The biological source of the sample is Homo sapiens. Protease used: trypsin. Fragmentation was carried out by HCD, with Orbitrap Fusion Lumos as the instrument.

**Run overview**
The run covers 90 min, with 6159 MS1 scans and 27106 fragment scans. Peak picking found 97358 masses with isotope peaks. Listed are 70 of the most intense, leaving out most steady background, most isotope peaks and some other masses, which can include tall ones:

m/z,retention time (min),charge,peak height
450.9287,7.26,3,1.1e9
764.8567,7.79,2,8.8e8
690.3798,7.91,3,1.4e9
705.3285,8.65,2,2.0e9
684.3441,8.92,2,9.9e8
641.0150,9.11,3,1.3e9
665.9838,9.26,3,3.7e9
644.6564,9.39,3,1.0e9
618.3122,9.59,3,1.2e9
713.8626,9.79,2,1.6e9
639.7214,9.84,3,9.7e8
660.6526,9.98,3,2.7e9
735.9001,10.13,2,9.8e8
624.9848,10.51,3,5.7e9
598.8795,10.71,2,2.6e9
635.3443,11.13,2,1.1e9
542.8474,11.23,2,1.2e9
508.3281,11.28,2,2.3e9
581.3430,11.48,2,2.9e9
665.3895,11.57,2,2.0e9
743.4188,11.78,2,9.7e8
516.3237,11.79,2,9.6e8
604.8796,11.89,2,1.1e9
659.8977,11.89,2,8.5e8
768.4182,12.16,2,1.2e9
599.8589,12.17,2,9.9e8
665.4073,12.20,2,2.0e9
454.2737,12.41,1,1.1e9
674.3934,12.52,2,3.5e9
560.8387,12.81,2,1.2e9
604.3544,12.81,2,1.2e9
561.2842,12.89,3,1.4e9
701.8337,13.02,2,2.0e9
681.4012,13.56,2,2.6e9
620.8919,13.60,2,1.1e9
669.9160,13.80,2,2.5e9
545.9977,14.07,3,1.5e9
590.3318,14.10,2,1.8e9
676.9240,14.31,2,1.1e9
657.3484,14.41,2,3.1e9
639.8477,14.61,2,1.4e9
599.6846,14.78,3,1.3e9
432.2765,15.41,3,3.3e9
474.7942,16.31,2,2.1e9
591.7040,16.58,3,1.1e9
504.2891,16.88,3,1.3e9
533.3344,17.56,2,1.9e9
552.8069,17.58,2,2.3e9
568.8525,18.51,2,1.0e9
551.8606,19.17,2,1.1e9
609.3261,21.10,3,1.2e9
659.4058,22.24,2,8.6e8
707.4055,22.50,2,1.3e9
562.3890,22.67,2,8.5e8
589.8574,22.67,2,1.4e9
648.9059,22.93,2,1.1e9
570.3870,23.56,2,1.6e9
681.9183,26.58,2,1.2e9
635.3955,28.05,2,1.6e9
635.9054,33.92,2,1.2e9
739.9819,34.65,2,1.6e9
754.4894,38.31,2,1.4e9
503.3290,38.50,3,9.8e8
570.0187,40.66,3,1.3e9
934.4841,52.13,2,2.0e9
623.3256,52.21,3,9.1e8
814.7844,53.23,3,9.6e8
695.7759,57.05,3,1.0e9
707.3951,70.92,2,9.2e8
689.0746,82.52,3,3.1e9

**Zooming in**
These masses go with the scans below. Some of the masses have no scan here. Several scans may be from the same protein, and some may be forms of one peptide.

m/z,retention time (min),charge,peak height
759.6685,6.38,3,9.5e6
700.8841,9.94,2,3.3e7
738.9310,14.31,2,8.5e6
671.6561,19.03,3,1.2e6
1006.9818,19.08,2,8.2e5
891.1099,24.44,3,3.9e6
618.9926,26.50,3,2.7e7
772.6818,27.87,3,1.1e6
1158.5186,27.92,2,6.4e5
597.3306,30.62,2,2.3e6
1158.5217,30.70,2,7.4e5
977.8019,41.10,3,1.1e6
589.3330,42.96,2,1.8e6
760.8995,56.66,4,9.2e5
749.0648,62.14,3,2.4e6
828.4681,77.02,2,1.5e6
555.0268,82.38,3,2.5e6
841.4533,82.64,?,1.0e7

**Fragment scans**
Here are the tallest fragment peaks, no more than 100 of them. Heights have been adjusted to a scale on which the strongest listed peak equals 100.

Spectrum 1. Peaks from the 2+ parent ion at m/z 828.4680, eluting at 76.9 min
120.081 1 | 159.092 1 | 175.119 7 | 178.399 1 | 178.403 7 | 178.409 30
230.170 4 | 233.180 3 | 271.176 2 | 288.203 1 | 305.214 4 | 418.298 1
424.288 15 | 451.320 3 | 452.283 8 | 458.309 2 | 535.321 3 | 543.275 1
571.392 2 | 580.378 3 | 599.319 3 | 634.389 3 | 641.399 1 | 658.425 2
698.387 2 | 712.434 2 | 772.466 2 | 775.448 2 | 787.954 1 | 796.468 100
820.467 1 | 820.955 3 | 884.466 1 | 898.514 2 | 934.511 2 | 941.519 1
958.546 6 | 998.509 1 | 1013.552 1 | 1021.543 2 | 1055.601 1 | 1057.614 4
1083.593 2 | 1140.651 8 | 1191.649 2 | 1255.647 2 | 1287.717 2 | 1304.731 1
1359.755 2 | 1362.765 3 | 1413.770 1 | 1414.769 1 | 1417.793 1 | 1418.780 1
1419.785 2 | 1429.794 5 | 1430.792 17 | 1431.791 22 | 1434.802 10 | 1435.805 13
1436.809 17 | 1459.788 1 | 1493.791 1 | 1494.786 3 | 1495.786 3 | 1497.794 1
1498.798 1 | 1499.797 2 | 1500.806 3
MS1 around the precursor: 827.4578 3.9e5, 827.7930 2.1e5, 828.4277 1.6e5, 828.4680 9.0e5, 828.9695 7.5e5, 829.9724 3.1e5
Fragment matches:
y1 +R 175.119
y2 +I 288.203
y4 +GI 458.309
y5 +I 571.392
y6 +S 658.425
y7 +N 772.466
y8 +W 958.546
y9 +V 1057.614
b1 +(+304.21)-F 452.283
b2 +M(+15.99) 599.319
b3 +V 698.387
b4 +W 884.466
b5 +N 998.509
b8 +SIG 1255.647
y2-NH3 271.176
y6-NH3 641.399
y8-NH3 941.519
y10-CH4SO 1140.651
b2-CH4SO 535.321
b3-CH4SO 634.389
b4-CH4SO 820.467
b5-CH4SO 934.511
b6-CH4SO 1021.543
b8-CH4SO 1191.649
b9-CH4SO 1304.731
a1 424.288
prec-CH4SO 2+ 796.468
Imm-F 120.081
Imm-W 159.092
tag ion 305.214
Top candidate: (+304.21)-FM(+15.99)VWNSIGIIR
Confidence: confident
Source protein: WD repeat and HMG-box DNA-binding protein 1 (WDHD1, O75717)

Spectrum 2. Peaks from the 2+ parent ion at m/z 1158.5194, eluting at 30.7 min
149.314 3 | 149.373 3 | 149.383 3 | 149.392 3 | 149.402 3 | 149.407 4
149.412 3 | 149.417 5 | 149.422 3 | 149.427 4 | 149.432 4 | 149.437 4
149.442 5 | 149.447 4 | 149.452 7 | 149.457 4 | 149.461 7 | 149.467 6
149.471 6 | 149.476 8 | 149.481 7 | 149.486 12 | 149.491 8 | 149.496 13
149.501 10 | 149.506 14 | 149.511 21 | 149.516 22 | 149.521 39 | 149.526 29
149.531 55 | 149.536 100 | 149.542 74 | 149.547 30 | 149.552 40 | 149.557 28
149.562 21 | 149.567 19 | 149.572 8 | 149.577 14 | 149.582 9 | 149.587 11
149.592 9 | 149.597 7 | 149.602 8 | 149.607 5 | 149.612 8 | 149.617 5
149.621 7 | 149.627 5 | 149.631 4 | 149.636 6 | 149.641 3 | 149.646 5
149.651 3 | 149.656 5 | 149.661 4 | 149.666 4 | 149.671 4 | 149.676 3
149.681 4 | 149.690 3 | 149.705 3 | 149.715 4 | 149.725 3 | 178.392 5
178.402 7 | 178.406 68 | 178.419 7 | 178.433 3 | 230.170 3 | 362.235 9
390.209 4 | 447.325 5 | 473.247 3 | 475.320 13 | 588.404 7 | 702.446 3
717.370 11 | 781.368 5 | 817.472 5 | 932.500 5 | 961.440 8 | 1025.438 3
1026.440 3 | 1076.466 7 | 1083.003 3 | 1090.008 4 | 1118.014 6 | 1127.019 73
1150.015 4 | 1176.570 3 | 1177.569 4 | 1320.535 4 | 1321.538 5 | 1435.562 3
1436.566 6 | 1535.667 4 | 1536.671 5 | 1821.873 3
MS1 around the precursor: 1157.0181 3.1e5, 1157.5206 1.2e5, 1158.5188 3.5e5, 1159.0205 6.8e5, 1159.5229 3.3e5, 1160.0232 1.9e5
Fragment matches:
y4 390.209
y7 +LMM(+15.99) 781.368
y9 +ED 1025.438
b1 +(+304.21)-G 362.235
b2 +I 475.320
b3 +I 588.404
b4 +N 702.446
b5 +D 817.472
b6 +D 932.500
b8 +ED 1176.570
b11 +DED 1535.667
y5-CH4SO 473.247
y7-CH4SO 717.370
y9-CH4SO 961.440
y10-CH4SO 1076.466
y12-CH4SO 1320.535
y13-CH4SO 1435.562
a2 447.325
y9 iso1 1026.440
b8 iso1 1177.569
y12-CH4SO iso1 1321.538
b11 iso1 1536.671
Top candidate: (+304.21)-GIINDDEDDEDLMM(+15.99)ASGR
Confidence: tentative
Close rivals: (+304.21)-GIINDDEDDEDLM(+15.99)MASGR (tentative)
The fragments leave the site open.
Source protein: WD repeat and HMG-box DNA-binding protein 1 (WDHD1, O75717)

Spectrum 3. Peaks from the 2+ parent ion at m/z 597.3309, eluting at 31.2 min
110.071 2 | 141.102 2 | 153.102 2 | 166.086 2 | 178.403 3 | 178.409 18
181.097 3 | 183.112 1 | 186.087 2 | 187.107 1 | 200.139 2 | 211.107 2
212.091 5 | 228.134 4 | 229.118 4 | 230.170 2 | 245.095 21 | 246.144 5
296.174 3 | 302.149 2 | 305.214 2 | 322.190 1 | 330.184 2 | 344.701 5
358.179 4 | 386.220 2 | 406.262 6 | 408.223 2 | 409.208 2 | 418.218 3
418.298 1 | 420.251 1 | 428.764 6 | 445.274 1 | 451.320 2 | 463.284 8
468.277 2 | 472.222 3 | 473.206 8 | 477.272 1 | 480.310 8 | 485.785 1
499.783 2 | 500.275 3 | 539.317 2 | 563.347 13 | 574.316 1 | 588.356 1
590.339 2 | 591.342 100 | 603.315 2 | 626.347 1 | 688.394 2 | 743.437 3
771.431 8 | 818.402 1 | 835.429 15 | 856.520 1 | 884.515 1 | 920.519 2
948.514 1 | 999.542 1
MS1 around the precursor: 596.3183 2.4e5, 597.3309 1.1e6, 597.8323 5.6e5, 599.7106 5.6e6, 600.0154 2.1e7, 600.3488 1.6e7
Fragment matches:
y2 +NL 246.144
y5 +PM(+15.99)I 603.315
b1 +(+304.21)-T 406.262
b2 +G 463.284
b3 +Q 591.342
b4 +P 688.394
b5 +M(+15.99) 835.429
b6 +I 948.514
y2-H2O 228.134
y2-NH3 229.118
y5-CH4SO 539.317
b2-H2O 445.274
b3-NH3 574.316
b5-CH4SO 771.431
b5-NH3 818.402
b6-CH4SO 884.515
a3 563.347
a6 920.519
internal GQ 186.087
internal PM(+15.99) 245.095
internal PM(+15.99)I 358.179
internal PM(+15.99)IN 472.222
tag ion 305.214
Top candidate: (+304.21)-TGQPM(+15.99)INL
Confidence: confident
Source protein: RNA-binding protein FUS (FUS, P35637)

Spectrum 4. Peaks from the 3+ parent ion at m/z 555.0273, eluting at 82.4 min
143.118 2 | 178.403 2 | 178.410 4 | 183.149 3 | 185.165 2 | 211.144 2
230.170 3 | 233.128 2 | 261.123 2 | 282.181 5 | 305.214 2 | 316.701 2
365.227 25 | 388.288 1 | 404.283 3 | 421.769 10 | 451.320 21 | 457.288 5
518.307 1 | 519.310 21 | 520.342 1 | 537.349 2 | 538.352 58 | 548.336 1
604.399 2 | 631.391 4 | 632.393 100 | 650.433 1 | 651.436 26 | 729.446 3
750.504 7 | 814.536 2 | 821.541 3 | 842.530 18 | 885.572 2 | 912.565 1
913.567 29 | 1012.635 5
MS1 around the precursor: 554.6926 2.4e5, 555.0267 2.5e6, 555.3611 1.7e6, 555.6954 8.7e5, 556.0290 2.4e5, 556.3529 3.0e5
Fragment matches:
y1 +K(+304.21) 451.320
y2 +S 538.352
y3 +L 651.436
y4 +V 750.504
y5 +A 821.541
b1 +(+304.21)-V 404.283
b2 +D 519.310
b3 +L 632.393
b4 +P 729.446
b5 +L 842.530
b6 +A 913.567
b7 +V 1012.635
y2-H2O 520.342
a3 604.399
a5 814.536
a6 885.572
internal LP-CO 183.149
internal LP 211.144
internal PLA 282.181
tag ion 305.214
Top candidate: (+304.21)-VDLPLAVLSK(+304.21)
Confidence: confident
Source protein: dCTP pyrophosphatase 1 (DCTPP1, Q9H773)

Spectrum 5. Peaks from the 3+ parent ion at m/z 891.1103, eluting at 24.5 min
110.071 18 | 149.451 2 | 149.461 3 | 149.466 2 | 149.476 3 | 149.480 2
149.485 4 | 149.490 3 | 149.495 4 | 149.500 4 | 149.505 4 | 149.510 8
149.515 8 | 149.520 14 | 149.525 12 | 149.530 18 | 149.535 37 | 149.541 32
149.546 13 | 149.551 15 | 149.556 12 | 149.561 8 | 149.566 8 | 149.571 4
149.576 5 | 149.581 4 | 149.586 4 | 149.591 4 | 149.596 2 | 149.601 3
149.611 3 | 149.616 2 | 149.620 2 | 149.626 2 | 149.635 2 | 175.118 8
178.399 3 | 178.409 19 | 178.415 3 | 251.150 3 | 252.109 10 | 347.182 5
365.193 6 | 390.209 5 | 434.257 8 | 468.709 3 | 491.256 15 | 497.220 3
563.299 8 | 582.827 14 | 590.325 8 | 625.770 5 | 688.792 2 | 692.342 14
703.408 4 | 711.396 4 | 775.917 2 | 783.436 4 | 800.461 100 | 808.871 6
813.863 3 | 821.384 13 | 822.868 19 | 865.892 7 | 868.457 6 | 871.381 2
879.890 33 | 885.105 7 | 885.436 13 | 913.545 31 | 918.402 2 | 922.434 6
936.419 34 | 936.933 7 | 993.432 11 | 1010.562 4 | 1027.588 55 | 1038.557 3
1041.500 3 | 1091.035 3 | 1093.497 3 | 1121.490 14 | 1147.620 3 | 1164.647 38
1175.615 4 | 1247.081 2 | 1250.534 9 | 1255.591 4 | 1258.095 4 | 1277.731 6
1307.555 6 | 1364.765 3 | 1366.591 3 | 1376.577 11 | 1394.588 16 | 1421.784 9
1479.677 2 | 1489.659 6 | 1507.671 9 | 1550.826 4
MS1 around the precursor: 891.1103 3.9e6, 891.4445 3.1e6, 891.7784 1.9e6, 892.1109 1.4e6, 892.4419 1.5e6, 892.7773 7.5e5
Fragment matches:
y1 +R 175.118
y3 +SQ 390.209
y4 +T 491.256
y5 +V 590.325
y6 +L 703.408
y7 +P 800.461
y8 +L 913.545
y9 +N 1027.588
y10 +H 1164.647
y10 2+ 582.827
y11 +I 1277.731
y12 +S 1364.765
y13 +G 1421.784
y13 2+ 711.396
y14 +E 1550.826
y14 2+ 775.917
y16 2+ +GQ 868.457
b1 +(+304.21)-E 434.257
b2 +E 563.299
b3 +E 692.342
b4 +E 821.384
b5 +D 936.419
b6 +G 993.432
b7 +Q 1121.490
b8 +E 1250.534
b9 +G 1307.555
b10 +S 1394.588
b11 +I 1507.671
b12 2+ +H 822.868
b13 2+ +N 879.890
b16 2+ +LPL 1041.500
b17 2+ +V 1091.035
y7-NH3 783.436
y9-NH3 1010.562
y10-NH3 1147.620
b5-H2O 918.402
b10-H2O 1376.577
b11-H2O 1489.659
b12-H2O 2+ 813.863
b13-NH3 2+ 871.381
a7 1093.497
a10 1366.591
a11 1479.677
prec-H2O 3+ 885.105
prec-NH3 3+ 885.436
internal IH 251.150
internal HN 252.109
internal IHN 365.193
Imm-H 110.071
Top candidate: (+304.21)-EEEEDGQEGSIHNLPLVTSQR
Confidence: confident
Source protein: WD repeat and HMG-box DNA-binding protein 1 (WDHD1, O75717)

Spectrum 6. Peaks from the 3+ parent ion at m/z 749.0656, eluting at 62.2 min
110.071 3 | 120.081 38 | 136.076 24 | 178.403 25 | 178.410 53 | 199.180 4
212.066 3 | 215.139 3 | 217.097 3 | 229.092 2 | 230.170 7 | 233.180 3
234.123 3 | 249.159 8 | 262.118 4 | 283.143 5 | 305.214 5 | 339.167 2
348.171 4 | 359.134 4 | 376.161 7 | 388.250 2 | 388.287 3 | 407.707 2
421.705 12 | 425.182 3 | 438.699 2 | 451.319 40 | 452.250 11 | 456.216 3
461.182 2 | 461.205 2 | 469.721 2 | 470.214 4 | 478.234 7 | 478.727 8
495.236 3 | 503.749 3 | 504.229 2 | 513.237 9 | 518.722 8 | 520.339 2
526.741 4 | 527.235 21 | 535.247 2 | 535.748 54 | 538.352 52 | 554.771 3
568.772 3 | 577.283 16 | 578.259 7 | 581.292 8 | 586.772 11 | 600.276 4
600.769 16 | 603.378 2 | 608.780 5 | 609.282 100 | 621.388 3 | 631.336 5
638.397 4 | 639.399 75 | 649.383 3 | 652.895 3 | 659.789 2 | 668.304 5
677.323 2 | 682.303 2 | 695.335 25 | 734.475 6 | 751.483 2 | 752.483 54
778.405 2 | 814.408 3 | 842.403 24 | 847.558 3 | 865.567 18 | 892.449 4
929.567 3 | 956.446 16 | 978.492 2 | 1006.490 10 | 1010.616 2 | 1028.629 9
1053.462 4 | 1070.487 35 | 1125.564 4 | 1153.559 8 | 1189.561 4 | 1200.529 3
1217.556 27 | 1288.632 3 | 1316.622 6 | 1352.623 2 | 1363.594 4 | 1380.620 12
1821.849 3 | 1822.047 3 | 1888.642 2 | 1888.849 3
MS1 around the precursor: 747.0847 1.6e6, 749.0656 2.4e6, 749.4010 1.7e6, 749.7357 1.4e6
Fragment matches:
y1 +K(+304.21) 451.319
y2 +S 538.352
y3 +T 639.399
y4 +L 752.483
y5 +I 865.567
y6 +Y 1028.629
b1 +(+304.21)-M(+15.99) 452.250
b2 +E 581.292
b3 +N 695.335
b4 +F 842.403
b5 +N 956.446
b6 +N 1070.487
b7 +F 1217.556
b8 +Y 1380.620
y2-H2O 520.339
y3-H2O 621.388
y4-H2O 734.475
y5-H2O 847.558
y6-H2O 1010.616
b3-CH4SO 631.336
b3-H2O 677.323
b4-CH4SO 778.405
b5-CH4SO 892.449
b6-CH4SO 1006.490
b6-NH3 1053.462
b7-CH4SO 1153.559
b7-NH3 1200.529
b8-CH4SO 1316.622
b8-NH3 1363.594
a4 814.408
a7 1189.561
a8 1352.623
internal LT 215.139
internal NN 229.092
internal NF-CO 234.123
internal NF 262.118
internal NFN 376.161
internal NFY 425.182
Imm-F 120.081
Imm-Y 136.076
tag ion 305.214
Top candidate: (+304.21)-M(+15.99)ENFNNFYILTSK(+304.21)
Confidence: confident
Source protein: Serine/threonine-protein kinase 17B (STK17B, O94768)

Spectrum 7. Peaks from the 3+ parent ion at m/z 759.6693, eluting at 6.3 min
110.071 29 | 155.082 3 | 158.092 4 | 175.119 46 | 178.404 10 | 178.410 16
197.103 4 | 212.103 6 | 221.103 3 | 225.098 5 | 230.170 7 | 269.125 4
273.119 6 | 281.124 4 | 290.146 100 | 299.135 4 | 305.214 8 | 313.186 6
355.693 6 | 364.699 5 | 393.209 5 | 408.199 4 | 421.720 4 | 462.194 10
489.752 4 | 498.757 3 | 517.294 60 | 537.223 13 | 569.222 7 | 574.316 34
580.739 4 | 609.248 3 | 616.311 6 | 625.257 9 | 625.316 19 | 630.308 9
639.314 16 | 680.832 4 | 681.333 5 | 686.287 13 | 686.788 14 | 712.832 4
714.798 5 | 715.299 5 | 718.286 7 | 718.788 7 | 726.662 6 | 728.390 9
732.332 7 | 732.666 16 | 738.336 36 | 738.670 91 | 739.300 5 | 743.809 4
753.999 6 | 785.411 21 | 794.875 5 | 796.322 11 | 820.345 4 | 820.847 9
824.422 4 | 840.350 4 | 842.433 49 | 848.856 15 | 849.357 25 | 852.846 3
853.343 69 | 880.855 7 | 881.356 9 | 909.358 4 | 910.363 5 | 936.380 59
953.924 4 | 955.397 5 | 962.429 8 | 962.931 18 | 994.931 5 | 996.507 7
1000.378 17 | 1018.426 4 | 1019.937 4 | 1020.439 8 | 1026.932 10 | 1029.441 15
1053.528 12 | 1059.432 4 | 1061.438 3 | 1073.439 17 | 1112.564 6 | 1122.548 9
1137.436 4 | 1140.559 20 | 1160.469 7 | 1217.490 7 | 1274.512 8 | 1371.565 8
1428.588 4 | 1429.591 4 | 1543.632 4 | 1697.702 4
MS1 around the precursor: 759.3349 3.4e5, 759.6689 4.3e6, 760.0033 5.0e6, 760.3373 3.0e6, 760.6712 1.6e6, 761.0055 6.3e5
Fragment matches:
y1 +R 175.119
y2 +D 290.146
y4 +GD 462.194
y5 +Y 625.257
y6 +N 739.300
y7 +G 796.322
y8 +G 853.343
y9 +M(+15.99) 1000.378
y10 +H 1137.436
y10 2+ 569.222
y14 2+ 718.286
y19 2+ 880.855
b2 +(+304.21)-PD 517.294
b3 +G 574.316
b5 +PG 728.390
b6 +G 785.411
b7 +G 842.433
b9 +PG 996.507
b10 +G 1053.528
b11 +S 1140.559
b12 2+ +H 639.314
b13 2+ +M(+15.99) 712.832
y1-NH3 158.092
y2-NH3 273.119
y9-CH4SO 936.380
y10-CH4SO 1073.439
y10-CH4SO 2+ 537.223
y11-CH4SO 1160.469
y12-CH4SO 1217.490
y13-CH4SO 1274.512
y14-CH4SO 1371.565
y14-CH4SO 2+ 686.287
y15-CH4SO 1428.588
y19-CH4SO 2+ 848.856
b7-H2O 824.422
b11-H2O 1122.548
b12-H2O 2+ 630.308
b14-H2O 2+ 732.332
a11 1112.564
prec-CH4SO 3+ 738.336
prec-NH3 3+ 753.999
internal GP 155.082
internal SH-CO 197.103
internal GPG 212.103
internal SH 225.098
internal GPGG 269.125
internal PGGS 299.135
Imm-H 110.071
tag ion 305.214
y14-CH4SO 2+ iso1 686.788
y14 2+ iso1 718.788
prec-CH4SO 3+ iso1 738.670
y19-CH4SO 2+ iso1 849.357
y19 2+ iso1 881.356
y15-CH4SO iso1 1429.591
Top candidate: (+304.21)-PDGPGGGPGGSHM(+15.99)GGNYGDDR
Confidence: confident
Source protein: RNA-binding protein FUS (FUS, P35637)

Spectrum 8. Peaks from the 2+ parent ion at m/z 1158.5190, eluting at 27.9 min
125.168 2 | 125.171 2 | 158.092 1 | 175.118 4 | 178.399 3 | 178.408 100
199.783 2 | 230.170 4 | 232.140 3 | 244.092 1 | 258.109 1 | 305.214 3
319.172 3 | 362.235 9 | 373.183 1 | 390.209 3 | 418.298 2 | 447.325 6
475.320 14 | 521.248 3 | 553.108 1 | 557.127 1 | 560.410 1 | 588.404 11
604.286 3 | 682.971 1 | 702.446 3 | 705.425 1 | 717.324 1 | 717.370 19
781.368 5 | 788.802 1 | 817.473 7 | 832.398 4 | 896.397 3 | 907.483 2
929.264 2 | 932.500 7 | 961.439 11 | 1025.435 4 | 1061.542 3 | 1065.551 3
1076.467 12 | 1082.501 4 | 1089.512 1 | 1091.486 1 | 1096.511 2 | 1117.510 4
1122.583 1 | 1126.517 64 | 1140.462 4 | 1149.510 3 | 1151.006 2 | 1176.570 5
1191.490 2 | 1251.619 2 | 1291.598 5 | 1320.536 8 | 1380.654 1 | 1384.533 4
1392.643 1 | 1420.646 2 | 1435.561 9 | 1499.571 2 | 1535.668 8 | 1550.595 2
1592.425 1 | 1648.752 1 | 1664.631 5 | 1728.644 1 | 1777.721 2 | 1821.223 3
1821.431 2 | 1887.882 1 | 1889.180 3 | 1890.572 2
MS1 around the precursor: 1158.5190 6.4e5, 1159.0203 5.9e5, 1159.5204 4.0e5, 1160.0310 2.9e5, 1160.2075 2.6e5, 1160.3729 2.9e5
Fragment matches:
y1 +R 175.118
y2 +G 232.140
y3 +S 319.172
y4 +A 390.209
y5 +M 521.248
y7 +LM(+15.99) 781.368
y8 +D 896.397
y9 +E 1025.435
y10 +D 1140.462
y12 +ED 1384.533
y13 +D 1499.571
y15 +ND 1728.644
b1 +(+304.21)-G 362.235
b2 +I 475.320
b3 +I 588.404
b4 +N 702.446
b5 +D 817.473
b6 +D 932.500
b7 +E 1061.542
b8 +D 1176.570
b9 +D 1291.598
b10 +E 1420.646
b11 +D 1535.668
b12 +L 1648.752
y1-NH3 158.092
y4-NH3 373.183
y6-CH4SO 604.286
y7-CH4SO 717.370
y8-CH4SO 832.398
y9-CH4SO 961.439
y10-CH4SO 1076.467
y11-CH4SO 1191.490
y12-CH4SO 1320.536
y13-CH4SO 1435.561
y14-CH4SO 1550.595
y15-CH4SO 1664.631
y16-CH4SO 1777.721
a2 447.325
a3 560.410
a10 1392.643
prec-CH4SO 2+ 1126.517
prec-H2O 2+ 1149.510
tag ion 305.214
Top candidate: (+304.21)-GIINDDEDDEDLM(+15.99)MASGR
Confidence: fairly confident
Close rivals: (+304.21)-GIINDDEDDEDLMM(+15.99)ASGR (doubtful)
The fragments leave the site open.
Source protein: WD repeat and HMG-box DNA-binding protein 1 (WDHD1, O75717)

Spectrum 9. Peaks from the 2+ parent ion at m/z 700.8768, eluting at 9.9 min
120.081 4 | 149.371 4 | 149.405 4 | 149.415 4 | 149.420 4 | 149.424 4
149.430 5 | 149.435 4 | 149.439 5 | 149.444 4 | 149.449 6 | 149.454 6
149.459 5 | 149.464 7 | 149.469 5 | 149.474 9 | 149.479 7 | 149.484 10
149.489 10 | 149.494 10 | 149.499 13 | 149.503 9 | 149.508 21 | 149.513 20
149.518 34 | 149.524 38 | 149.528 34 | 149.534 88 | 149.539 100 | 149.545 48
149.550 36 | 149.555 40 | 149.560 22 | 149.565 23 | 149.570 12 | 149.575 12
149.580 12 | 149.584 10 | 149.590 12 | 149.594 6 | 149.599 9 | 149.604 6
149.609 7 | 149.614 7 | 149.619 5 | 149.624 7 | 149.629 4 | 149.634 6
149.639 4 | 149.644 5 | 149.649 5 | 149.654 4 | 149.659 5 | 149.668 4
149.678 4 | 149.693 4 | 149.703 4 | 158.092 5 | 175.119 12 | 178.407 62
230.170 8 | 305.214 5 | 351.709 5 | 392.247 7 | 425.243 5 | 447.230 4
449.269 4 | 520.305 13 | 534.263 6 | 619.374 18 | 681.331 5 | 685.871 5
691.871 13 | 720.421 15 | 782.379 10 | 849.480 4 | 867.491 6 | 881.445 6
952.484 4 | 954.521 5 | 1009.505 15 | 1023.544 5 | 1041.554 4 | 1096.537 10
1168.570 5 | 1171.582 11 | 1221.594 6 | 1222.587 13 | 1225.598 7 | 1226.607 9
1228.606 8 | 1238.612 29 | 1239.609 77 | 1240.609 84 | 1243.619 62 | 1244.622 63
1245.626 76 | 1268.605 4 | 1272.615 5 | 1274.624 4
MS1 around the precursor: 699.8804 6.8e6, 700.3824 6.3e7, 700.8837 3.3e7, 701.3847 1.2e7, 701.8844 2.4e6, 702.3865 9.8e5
Fragment matches:
y1 +R 175.119
y4 +SQG 447.230
y5 +S 534.263
y6 +F 681.331
y7 +T 782.379
y8 +V 881.445
y9 +A 952.484
y10 +G 1009.505
b1 +(+304.21)-S 392.247
b2 +G 449.269
b3 +A 520.305
b4 +V 619.374
b5 +T 720.421
b6 +F 867.491
b7 +S 954.521
b8 +S 1041.554
y1-NH3 158.092
b6-H2O 849.480
b8-H2O 1023.544
prec-H2O 2+ 691.871
Imm-F 120.081
tag ion 305.214
Top candidate: (+304.21)-SGAVTFSSQGR
Confidence: fairly confident
Source protein: WD repeat and HMG-box DNA-binding protein 1 (WDHD1, O75717)

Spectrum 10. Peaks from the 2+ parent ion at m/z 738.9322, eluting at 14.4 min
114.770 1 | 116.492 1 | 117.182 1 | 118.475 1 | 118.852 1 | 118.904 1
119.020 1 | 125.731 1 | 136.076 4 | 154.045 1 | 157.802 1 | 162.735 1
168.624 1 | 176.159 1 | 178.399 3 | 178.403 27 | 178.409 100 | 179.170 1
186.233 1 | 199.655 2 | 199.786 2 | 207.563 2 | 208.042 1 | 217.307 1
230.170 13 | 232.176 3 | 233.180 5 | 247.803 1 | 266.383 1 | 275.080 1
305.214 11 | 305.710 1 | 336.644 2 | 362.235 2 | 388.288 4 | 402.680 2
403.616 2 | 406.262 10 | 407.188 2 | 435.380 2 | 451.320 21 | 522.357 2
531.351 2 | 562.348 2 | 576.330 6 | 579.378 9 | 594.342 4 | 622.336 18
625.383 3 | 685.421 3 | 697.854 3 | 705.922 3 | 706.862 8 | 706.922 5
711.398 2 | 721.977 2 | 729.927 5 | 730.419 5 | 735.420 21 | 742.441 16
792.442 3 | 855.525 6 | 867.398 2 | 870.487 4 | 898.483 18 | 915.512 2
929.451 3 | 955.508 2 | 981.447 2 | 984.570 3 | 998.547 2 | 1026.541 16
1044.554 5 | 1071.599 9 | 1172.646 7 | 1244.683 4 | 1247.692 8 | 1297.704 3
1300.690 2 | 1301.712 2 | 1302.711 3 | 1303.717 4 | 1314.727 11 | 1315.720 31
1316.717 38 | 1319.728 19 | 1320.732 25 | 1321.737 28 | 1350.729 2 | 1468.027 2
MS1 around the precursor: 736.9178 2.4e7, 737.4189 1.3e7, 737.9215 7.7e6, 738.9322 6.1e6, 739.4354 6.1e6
Fragment matches:
y1 +K(+304.21) 451.320
y2 +Q 579.378
y3 +Y 742.441
y4 +L 855.525
y5 +E 984.570
y6 +S 1071.599
b1 +(+304.21)-T 406.262
b3 +SE 622.336
b4 +L 735.420
b5 +Y 898.483
b6 +Q 1026.541
y2-NH3 562.348
a3 594.342
a5 870.487
a6 998.547
prec-H2O 2+ 729.927
prec-NH3 2+ 730.419
Imm-Y 136.076
tag ion 305.214
Top candidate: (+304.21)-TSELYQK(+304.21)
Confidence: confident
Source protein: Putative phospholipase B-like 2 (PLBD2, Q8NHP8)

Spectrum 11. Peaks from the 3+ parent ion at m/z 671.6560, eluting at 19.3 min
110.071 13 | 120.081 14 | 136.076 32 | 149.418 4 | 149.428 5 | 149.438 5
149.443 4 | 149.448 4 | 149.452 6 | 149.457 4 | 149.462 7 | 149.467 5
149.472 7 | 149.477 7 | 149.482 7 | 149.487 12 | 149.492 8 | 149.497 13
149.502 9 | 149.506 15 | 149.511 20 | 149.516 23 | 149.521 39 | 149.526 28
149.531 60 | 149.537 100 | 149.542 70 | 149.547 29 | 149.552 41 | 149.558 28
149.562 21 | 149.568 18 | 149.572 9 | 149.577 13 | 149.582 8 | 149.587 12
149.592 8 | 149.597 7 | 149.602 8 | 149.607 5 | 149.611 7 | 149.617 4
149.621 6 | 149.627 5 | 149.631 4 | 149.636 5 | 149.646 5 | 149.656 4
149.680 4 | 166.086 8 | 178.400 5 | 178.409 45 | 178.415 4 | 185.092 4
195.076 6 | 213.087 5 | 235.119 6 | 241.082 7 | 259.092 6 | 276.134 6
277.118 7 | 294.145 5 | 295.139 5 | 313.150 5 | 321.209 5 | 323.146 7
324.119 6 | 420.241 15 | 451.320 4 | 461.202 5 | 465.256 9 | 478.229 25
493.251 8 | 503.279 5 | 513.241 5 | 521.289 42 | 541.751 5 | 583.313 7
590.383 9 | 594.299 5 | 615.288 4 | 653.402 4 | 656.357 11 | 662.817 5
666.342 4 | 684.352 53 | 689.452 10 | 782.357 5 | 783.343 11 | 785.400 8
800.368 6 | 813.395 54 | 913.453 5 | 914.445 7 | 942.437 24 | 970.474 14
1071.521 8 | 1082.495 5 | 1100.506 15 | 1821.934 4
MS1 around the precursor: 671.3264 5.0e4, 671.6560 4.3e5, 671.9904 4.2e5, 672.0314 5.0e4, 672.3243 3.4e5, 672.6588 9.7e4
Fragment matches:
y1 +F 166.086
y2 +Q 294.145
y4 +PS 478.229
y5 +H 615.288
y7 +QG 800.368
y8 +L 913.453
y9 +G 970.474
y10 +T 1071.521
b1 +(+304.21)-D 420.241
b2 +T 521.289
b3 +Y 684.352
b4 +E 813.395
b5 +E 942.437
b7 +TG 1100.506
y2-H2O 276.134
y2-NH3 277.118
y4-NH3 461.202
y7-H2O 782.357
y7-NH3 783.343
b2-H2O 503.279
b3-H2O 666.342
b7-H2O 1082.495
a3 656.357
a4 785.400
a5 914.445
internal PSQ-H2O 295.139
internal PSQ 313.150
internal QGH 323.146
Imm-H 110.071
Imm-F 120.081
Imm-Y 136.076
Top candidate: (+304.21)-DTYEETGLQGHPSQF
Confidence: confident
Source protein: Ribonuclease P protein subunit p40 (RPP40, O75818)

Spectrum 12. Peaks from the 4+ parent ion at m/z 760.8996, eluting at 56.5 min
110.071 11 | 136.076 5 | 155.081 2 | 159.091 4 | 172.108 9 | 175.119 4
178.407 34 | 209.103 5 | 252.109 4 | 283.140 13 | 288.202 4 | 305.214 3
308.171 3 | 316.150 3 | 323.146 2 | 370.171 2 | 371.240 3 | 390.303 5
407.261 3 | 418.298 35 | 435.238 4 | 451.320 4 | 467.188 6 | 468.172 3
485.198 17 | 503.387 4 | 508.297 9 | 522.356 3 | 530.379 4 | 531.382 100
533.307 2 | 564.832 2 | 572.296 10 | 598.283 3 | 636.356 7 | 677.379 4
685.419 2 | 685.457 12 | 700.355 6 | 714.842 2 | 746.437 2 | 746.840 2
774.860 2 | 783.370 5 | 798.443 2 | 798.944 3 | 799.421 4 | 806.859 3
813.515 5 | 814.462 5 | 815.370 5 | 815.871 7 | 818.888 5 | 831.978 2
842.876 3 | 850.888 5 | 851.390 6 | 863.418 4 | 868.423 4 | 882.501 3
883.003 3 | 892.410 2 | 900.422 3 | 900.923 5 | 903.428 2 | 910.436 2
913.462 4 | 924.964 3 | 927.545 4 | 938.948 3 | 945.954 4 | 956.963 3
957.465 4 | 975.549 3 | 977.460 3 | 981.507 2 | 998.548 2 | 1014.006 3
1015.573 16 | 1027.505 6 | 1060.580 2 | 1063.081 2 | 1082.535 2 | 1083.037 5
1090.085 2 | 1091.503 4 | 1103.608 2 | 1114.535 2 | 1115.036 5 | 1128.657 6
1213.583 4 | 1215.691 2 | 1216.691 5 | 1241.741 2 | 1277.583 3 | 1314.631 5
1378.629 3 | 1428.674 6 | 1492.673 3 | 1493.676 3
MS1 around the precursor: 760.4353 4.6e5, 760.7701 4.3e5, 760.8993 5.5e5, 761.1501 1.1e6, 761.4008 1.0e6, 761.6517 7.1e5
Fragment matches:
y1 +R 175.119
y2 +L 288.202
y3 +M(+15.99) 435.238
y4 +H 572.296
y5 +Q 700.355
y6 +Y 863.418
y7 +N 977.460
y8 +N 1091.503
y9 +W 1277.583
y10 +T 1378.629
y11 +N 1492.673
y11 2+ 746.840
y12 2+ +H 815.370
y13 2+ +A 850.888
y14 2+ +V 900.422
y15 2+ +L 956.963
y18 2+ +SDL 1114.535
b1 +(+304.21)-L 418.298
b2 +L 531.382
b4 +PG 685.457
b5 +Q 813.515
b7 +SD 1015.573
b8 +L 1128.657
b9 +L 1241.741
b13 2+ 831.978
b14 2+ +T 882.501
b15 2+ +W 975.549
y3-CH4SO 371.240
y4-CH4SO 508.297
y5-CH4SO 636.356
y6-CH4SO 799.421
y7-CH4SO 913.462
y8-CH4SO 1027.505
y9-CH4SO 1213.583
y10-CH4SO 1314.631
y11-CH4SO 1428.674
y11-CH4SO 2+ 714.842
y12-CH4SO 2+ 783.370
y12-NH3 2+ 806.859
y13-CH4SO 2+ 818.888
y14-CH4SO 2+ 868.423
y15-CH4SO 2+ 924.964
y18-CH4SO 2+ 1082.535
b7-NH3 998.548
a1 390.303
a2 503.387
internal PG 155.081
internal AH 209.103
internal HN 252.109
internal PGQ 283.140
internal VAH 308.171
internal SDL 316.150
internal AHN 323.146
internal PGQS 370.171
internal PGQSD 485.198
internal PGQSDL 598.283
Imm-H 110.071
Imm-Y 136.076
Imm-W 159.091
tag ion 305.214
y12 2+ iso1 815.871
y13 2+ iso1 851.390
b14 2+ iso1 883.003
y14 2+ iso1 900.923
y15 2+ iso1 957.465
y18-CH4SO 2+ iso1 1083.037
y11 iso1 1493.676
Top candidate: (+304.21)-LLPGQSDLLVAHNTWNNYQHM(+15.99)LR
Confidence: confident
Source protein: Putative phospholipase B-like 2 (PLBD2, Q8NHP8)

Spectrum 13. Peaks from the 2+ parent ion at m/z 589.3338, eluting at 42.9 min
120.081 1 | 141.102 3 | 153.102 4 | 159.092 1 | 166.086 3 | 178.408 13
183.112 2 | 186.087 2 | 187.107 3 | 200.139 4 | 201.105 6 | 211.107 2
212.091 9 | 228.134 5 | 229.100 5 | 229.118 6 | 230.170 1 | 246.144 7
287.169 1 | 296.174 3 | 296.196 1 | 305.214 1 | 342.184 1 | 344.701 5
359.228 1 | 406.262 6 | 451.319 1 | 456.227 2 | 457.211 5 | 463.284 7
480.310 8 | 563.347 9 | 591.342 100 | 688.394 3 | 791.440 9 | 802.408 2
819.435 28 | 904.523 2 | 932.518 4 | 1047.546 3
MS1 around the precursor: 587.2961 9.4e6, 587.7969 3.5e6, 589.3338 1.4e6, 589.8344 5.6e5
Relative to scan 3, this peptide measures about 15.99 Da lighter. The peaks in common include that scan's b1, b2, b3, b4 and y2. Moved by the same mass: that scan's b5 to 819.435, b6 to 932.518.
Fragment matches:
y2 +NL 246.144
y3 +I 359.228
b1 +(+304.21)-T 406.262
b2 +G 463.284
b3 +Q 591.342
b4 +P 688.394
b5 +M 819.435
b6 +I 932.518
y2-H2O 228.134
y2-NH3 229.118
b5-NH3 802.408
a3 563.347
a5 791.440
a6 904.523
internal GQ 186.087
internal PM-CO 201.105
internal PM 229.100
internal PMI 342.184
internal PMIN 456.227
tag ion 305.214
Top candidate: (+304.21)-TGQPMINL
Confidence: confident
Source protein: RNA-binding protein FUS (FUS, P35637)

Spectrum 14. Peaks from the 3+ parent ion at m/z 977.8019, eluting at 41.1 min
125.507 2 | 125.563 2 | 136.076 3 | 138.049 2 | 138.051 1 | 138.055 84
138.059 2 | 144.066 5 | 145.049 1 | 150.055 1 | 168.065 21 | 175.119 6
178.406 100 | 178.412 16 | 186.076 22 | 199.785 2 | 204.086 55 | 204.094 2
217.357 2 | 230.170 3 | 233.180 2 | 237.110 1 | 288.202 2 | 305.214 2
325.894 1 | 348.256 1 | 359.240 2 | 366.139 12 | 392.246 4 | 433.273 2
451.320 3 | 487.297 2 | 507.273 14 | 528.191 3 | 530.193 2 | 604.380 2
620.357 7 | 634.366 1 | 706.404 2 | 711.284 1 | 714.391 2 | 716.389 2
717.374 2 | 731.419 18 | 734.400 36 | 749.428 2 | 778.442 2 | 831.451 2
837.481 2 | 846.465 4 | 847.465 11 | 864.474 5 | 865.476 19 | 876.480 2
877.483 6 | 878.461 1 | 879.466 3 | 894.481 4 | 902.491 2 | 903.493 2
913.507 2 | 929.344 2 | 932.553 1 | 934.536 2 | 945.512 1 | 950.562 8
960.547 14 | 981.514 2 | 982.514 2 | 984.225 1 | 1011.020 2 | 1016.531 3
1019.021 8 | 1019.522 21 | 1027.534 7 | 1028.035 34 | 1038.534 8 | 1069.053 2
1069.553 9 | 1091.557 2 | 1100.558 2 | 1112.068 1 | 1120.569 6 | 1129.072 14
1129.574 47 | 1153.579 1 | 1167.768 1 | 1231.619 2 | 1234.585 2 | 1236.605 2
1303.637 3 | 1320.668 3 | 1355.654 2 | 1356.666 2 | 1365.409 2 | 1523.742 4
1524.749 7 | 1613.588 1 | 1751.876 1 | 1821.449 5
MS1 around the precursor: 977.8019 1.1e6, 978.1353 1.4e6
Fragment matches:
y1 +R 175.119
y2 +L 288.202
y3 +A 359.240
y4 +Q 487.297
y5 +F 634.366
y6 +P 731.419
y7 +Y 894.481
y8 +S 981.514
y9 +G 1038.534
y12 +PAN 1320.668
b1 +(+304.21)-S 392.246
b2 +D 507.273
b3 +L 620.357
b4 +N 734.400
b5 +P 831.451
b6 +A 902.491
b7 +N 1016.531
y6-NH3 714.391
y12-NH3 1303.637
b4-H2O 716.389
b4-NH3 717.374
a4 706.404
ox HexNAc fragment 138.055
ox HexNAc fragment 144.066
ox HexNAc-2H2O 168.065
ox HexNAc-H2O 186.076
ox HexNAc 204.086
ox HexHexNAc 366.139
ox Hex2HexNAc 528.191
Y0 2+ 1027.534
Y1 2+ 1129.072
Imm-Y 136.076
tag ion 305.214
y8 iso1 982.514
Top candidate: (+304.21)-SDLNPANGSYPFQALR, glycosylated (about 876 Da of glycan, composition uncertain), taking the precursor as the M+1 isotope peak
Confidence: fairly confident
Source protein: Putative phospholipase B-like 2 (PLBD2, Q8NHP8)

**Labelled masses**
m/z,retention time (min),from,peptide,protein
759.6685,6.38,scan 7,(+304.21)-PDGPGGGPGGSHM(+15.99)GGNYGDDR,FUS
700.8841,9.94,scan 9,(+304.21)-SGAVTFSSQGR,WDHD1
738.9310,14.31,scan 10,(+304.21)-TSELYQK(+304.21),PLBD2
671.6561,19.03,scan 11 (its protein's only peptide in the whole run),(+304.21)-DTYEETGLQGHPSQF,RPP40 (rests on one peptide)
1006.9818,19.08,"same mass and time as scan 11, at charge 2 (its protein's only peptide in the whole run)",(+304.21)-DTYEETGLQGHPSQF,RPP40 (rests on one peptide)
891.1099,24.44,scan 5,(+304.21)-EEEEDGQEGSIHNLPLVTSQR,WDHD1
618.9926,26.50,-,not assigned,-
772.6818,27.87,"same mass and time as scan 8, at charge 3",(+304.21)-GIINDDEDDEDLM(+15.99)MASGR (site uncertain),WDHD1
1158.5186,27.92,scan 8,(+304.21)-GIINDDEDDEDLM(+15.99)MASGR (site uncertain),WDHD1
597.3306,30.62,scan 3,(+304.21)-TGQPM(+15.99)INL,FUS
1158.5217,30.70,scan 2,(+304.21)-GIINDDEDDEDLMM(+15.99)ASGR (site uncertain),WDHD1
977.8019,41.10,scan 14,"(+304.21)-SDLNPANGSYPFQALR carrying about 876 Da of N-glycan of unsettled composition, taking the precursor as the M+1 isotope peak",PLBD2
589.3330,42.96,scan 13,(+304.21)-TGQPMINL,FUS
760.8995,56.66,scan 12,(+304.21)-LLPGQSDLLVAHNTWNNYQHM(+15.99)LR,PLBD2
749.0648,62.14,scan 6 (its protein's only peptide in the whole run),(+304.21)-M(+15.99)ENFNNFYILTSK(+304.21),STK17B (rests on one peptide)
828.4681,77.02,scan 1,(+304.21)-FM(+15.99)VWNSIGIIR,WDHD1
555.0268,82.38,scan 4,(+304.21)-VDLPLAVLSK(+304.21),DCTPP1
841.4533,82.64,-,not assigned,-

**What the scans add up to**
- Scans 1, 2, 5, 8 and 9: 4 peptides of WD repeat and HMG-box DNA-binding protein 1 (WDHD1, O75717). These scans cover residues 352-369, 398-418, 446-456 and 900-910 of its 1129 residues.
- Scans 3, 7 and 13: 2 peptides of RNA-binding protein FUS (FUS, P35637). These scans cover residues 317-324 and 452-472 of its 526 residues.
- Scans 10, 12 and 14: 3 peptides of Putative phospholipase B-like 2 (PLBD2, Q8NHP8). These scans cover residues 250-272, 414-420 and 509-524 of its 589 residues.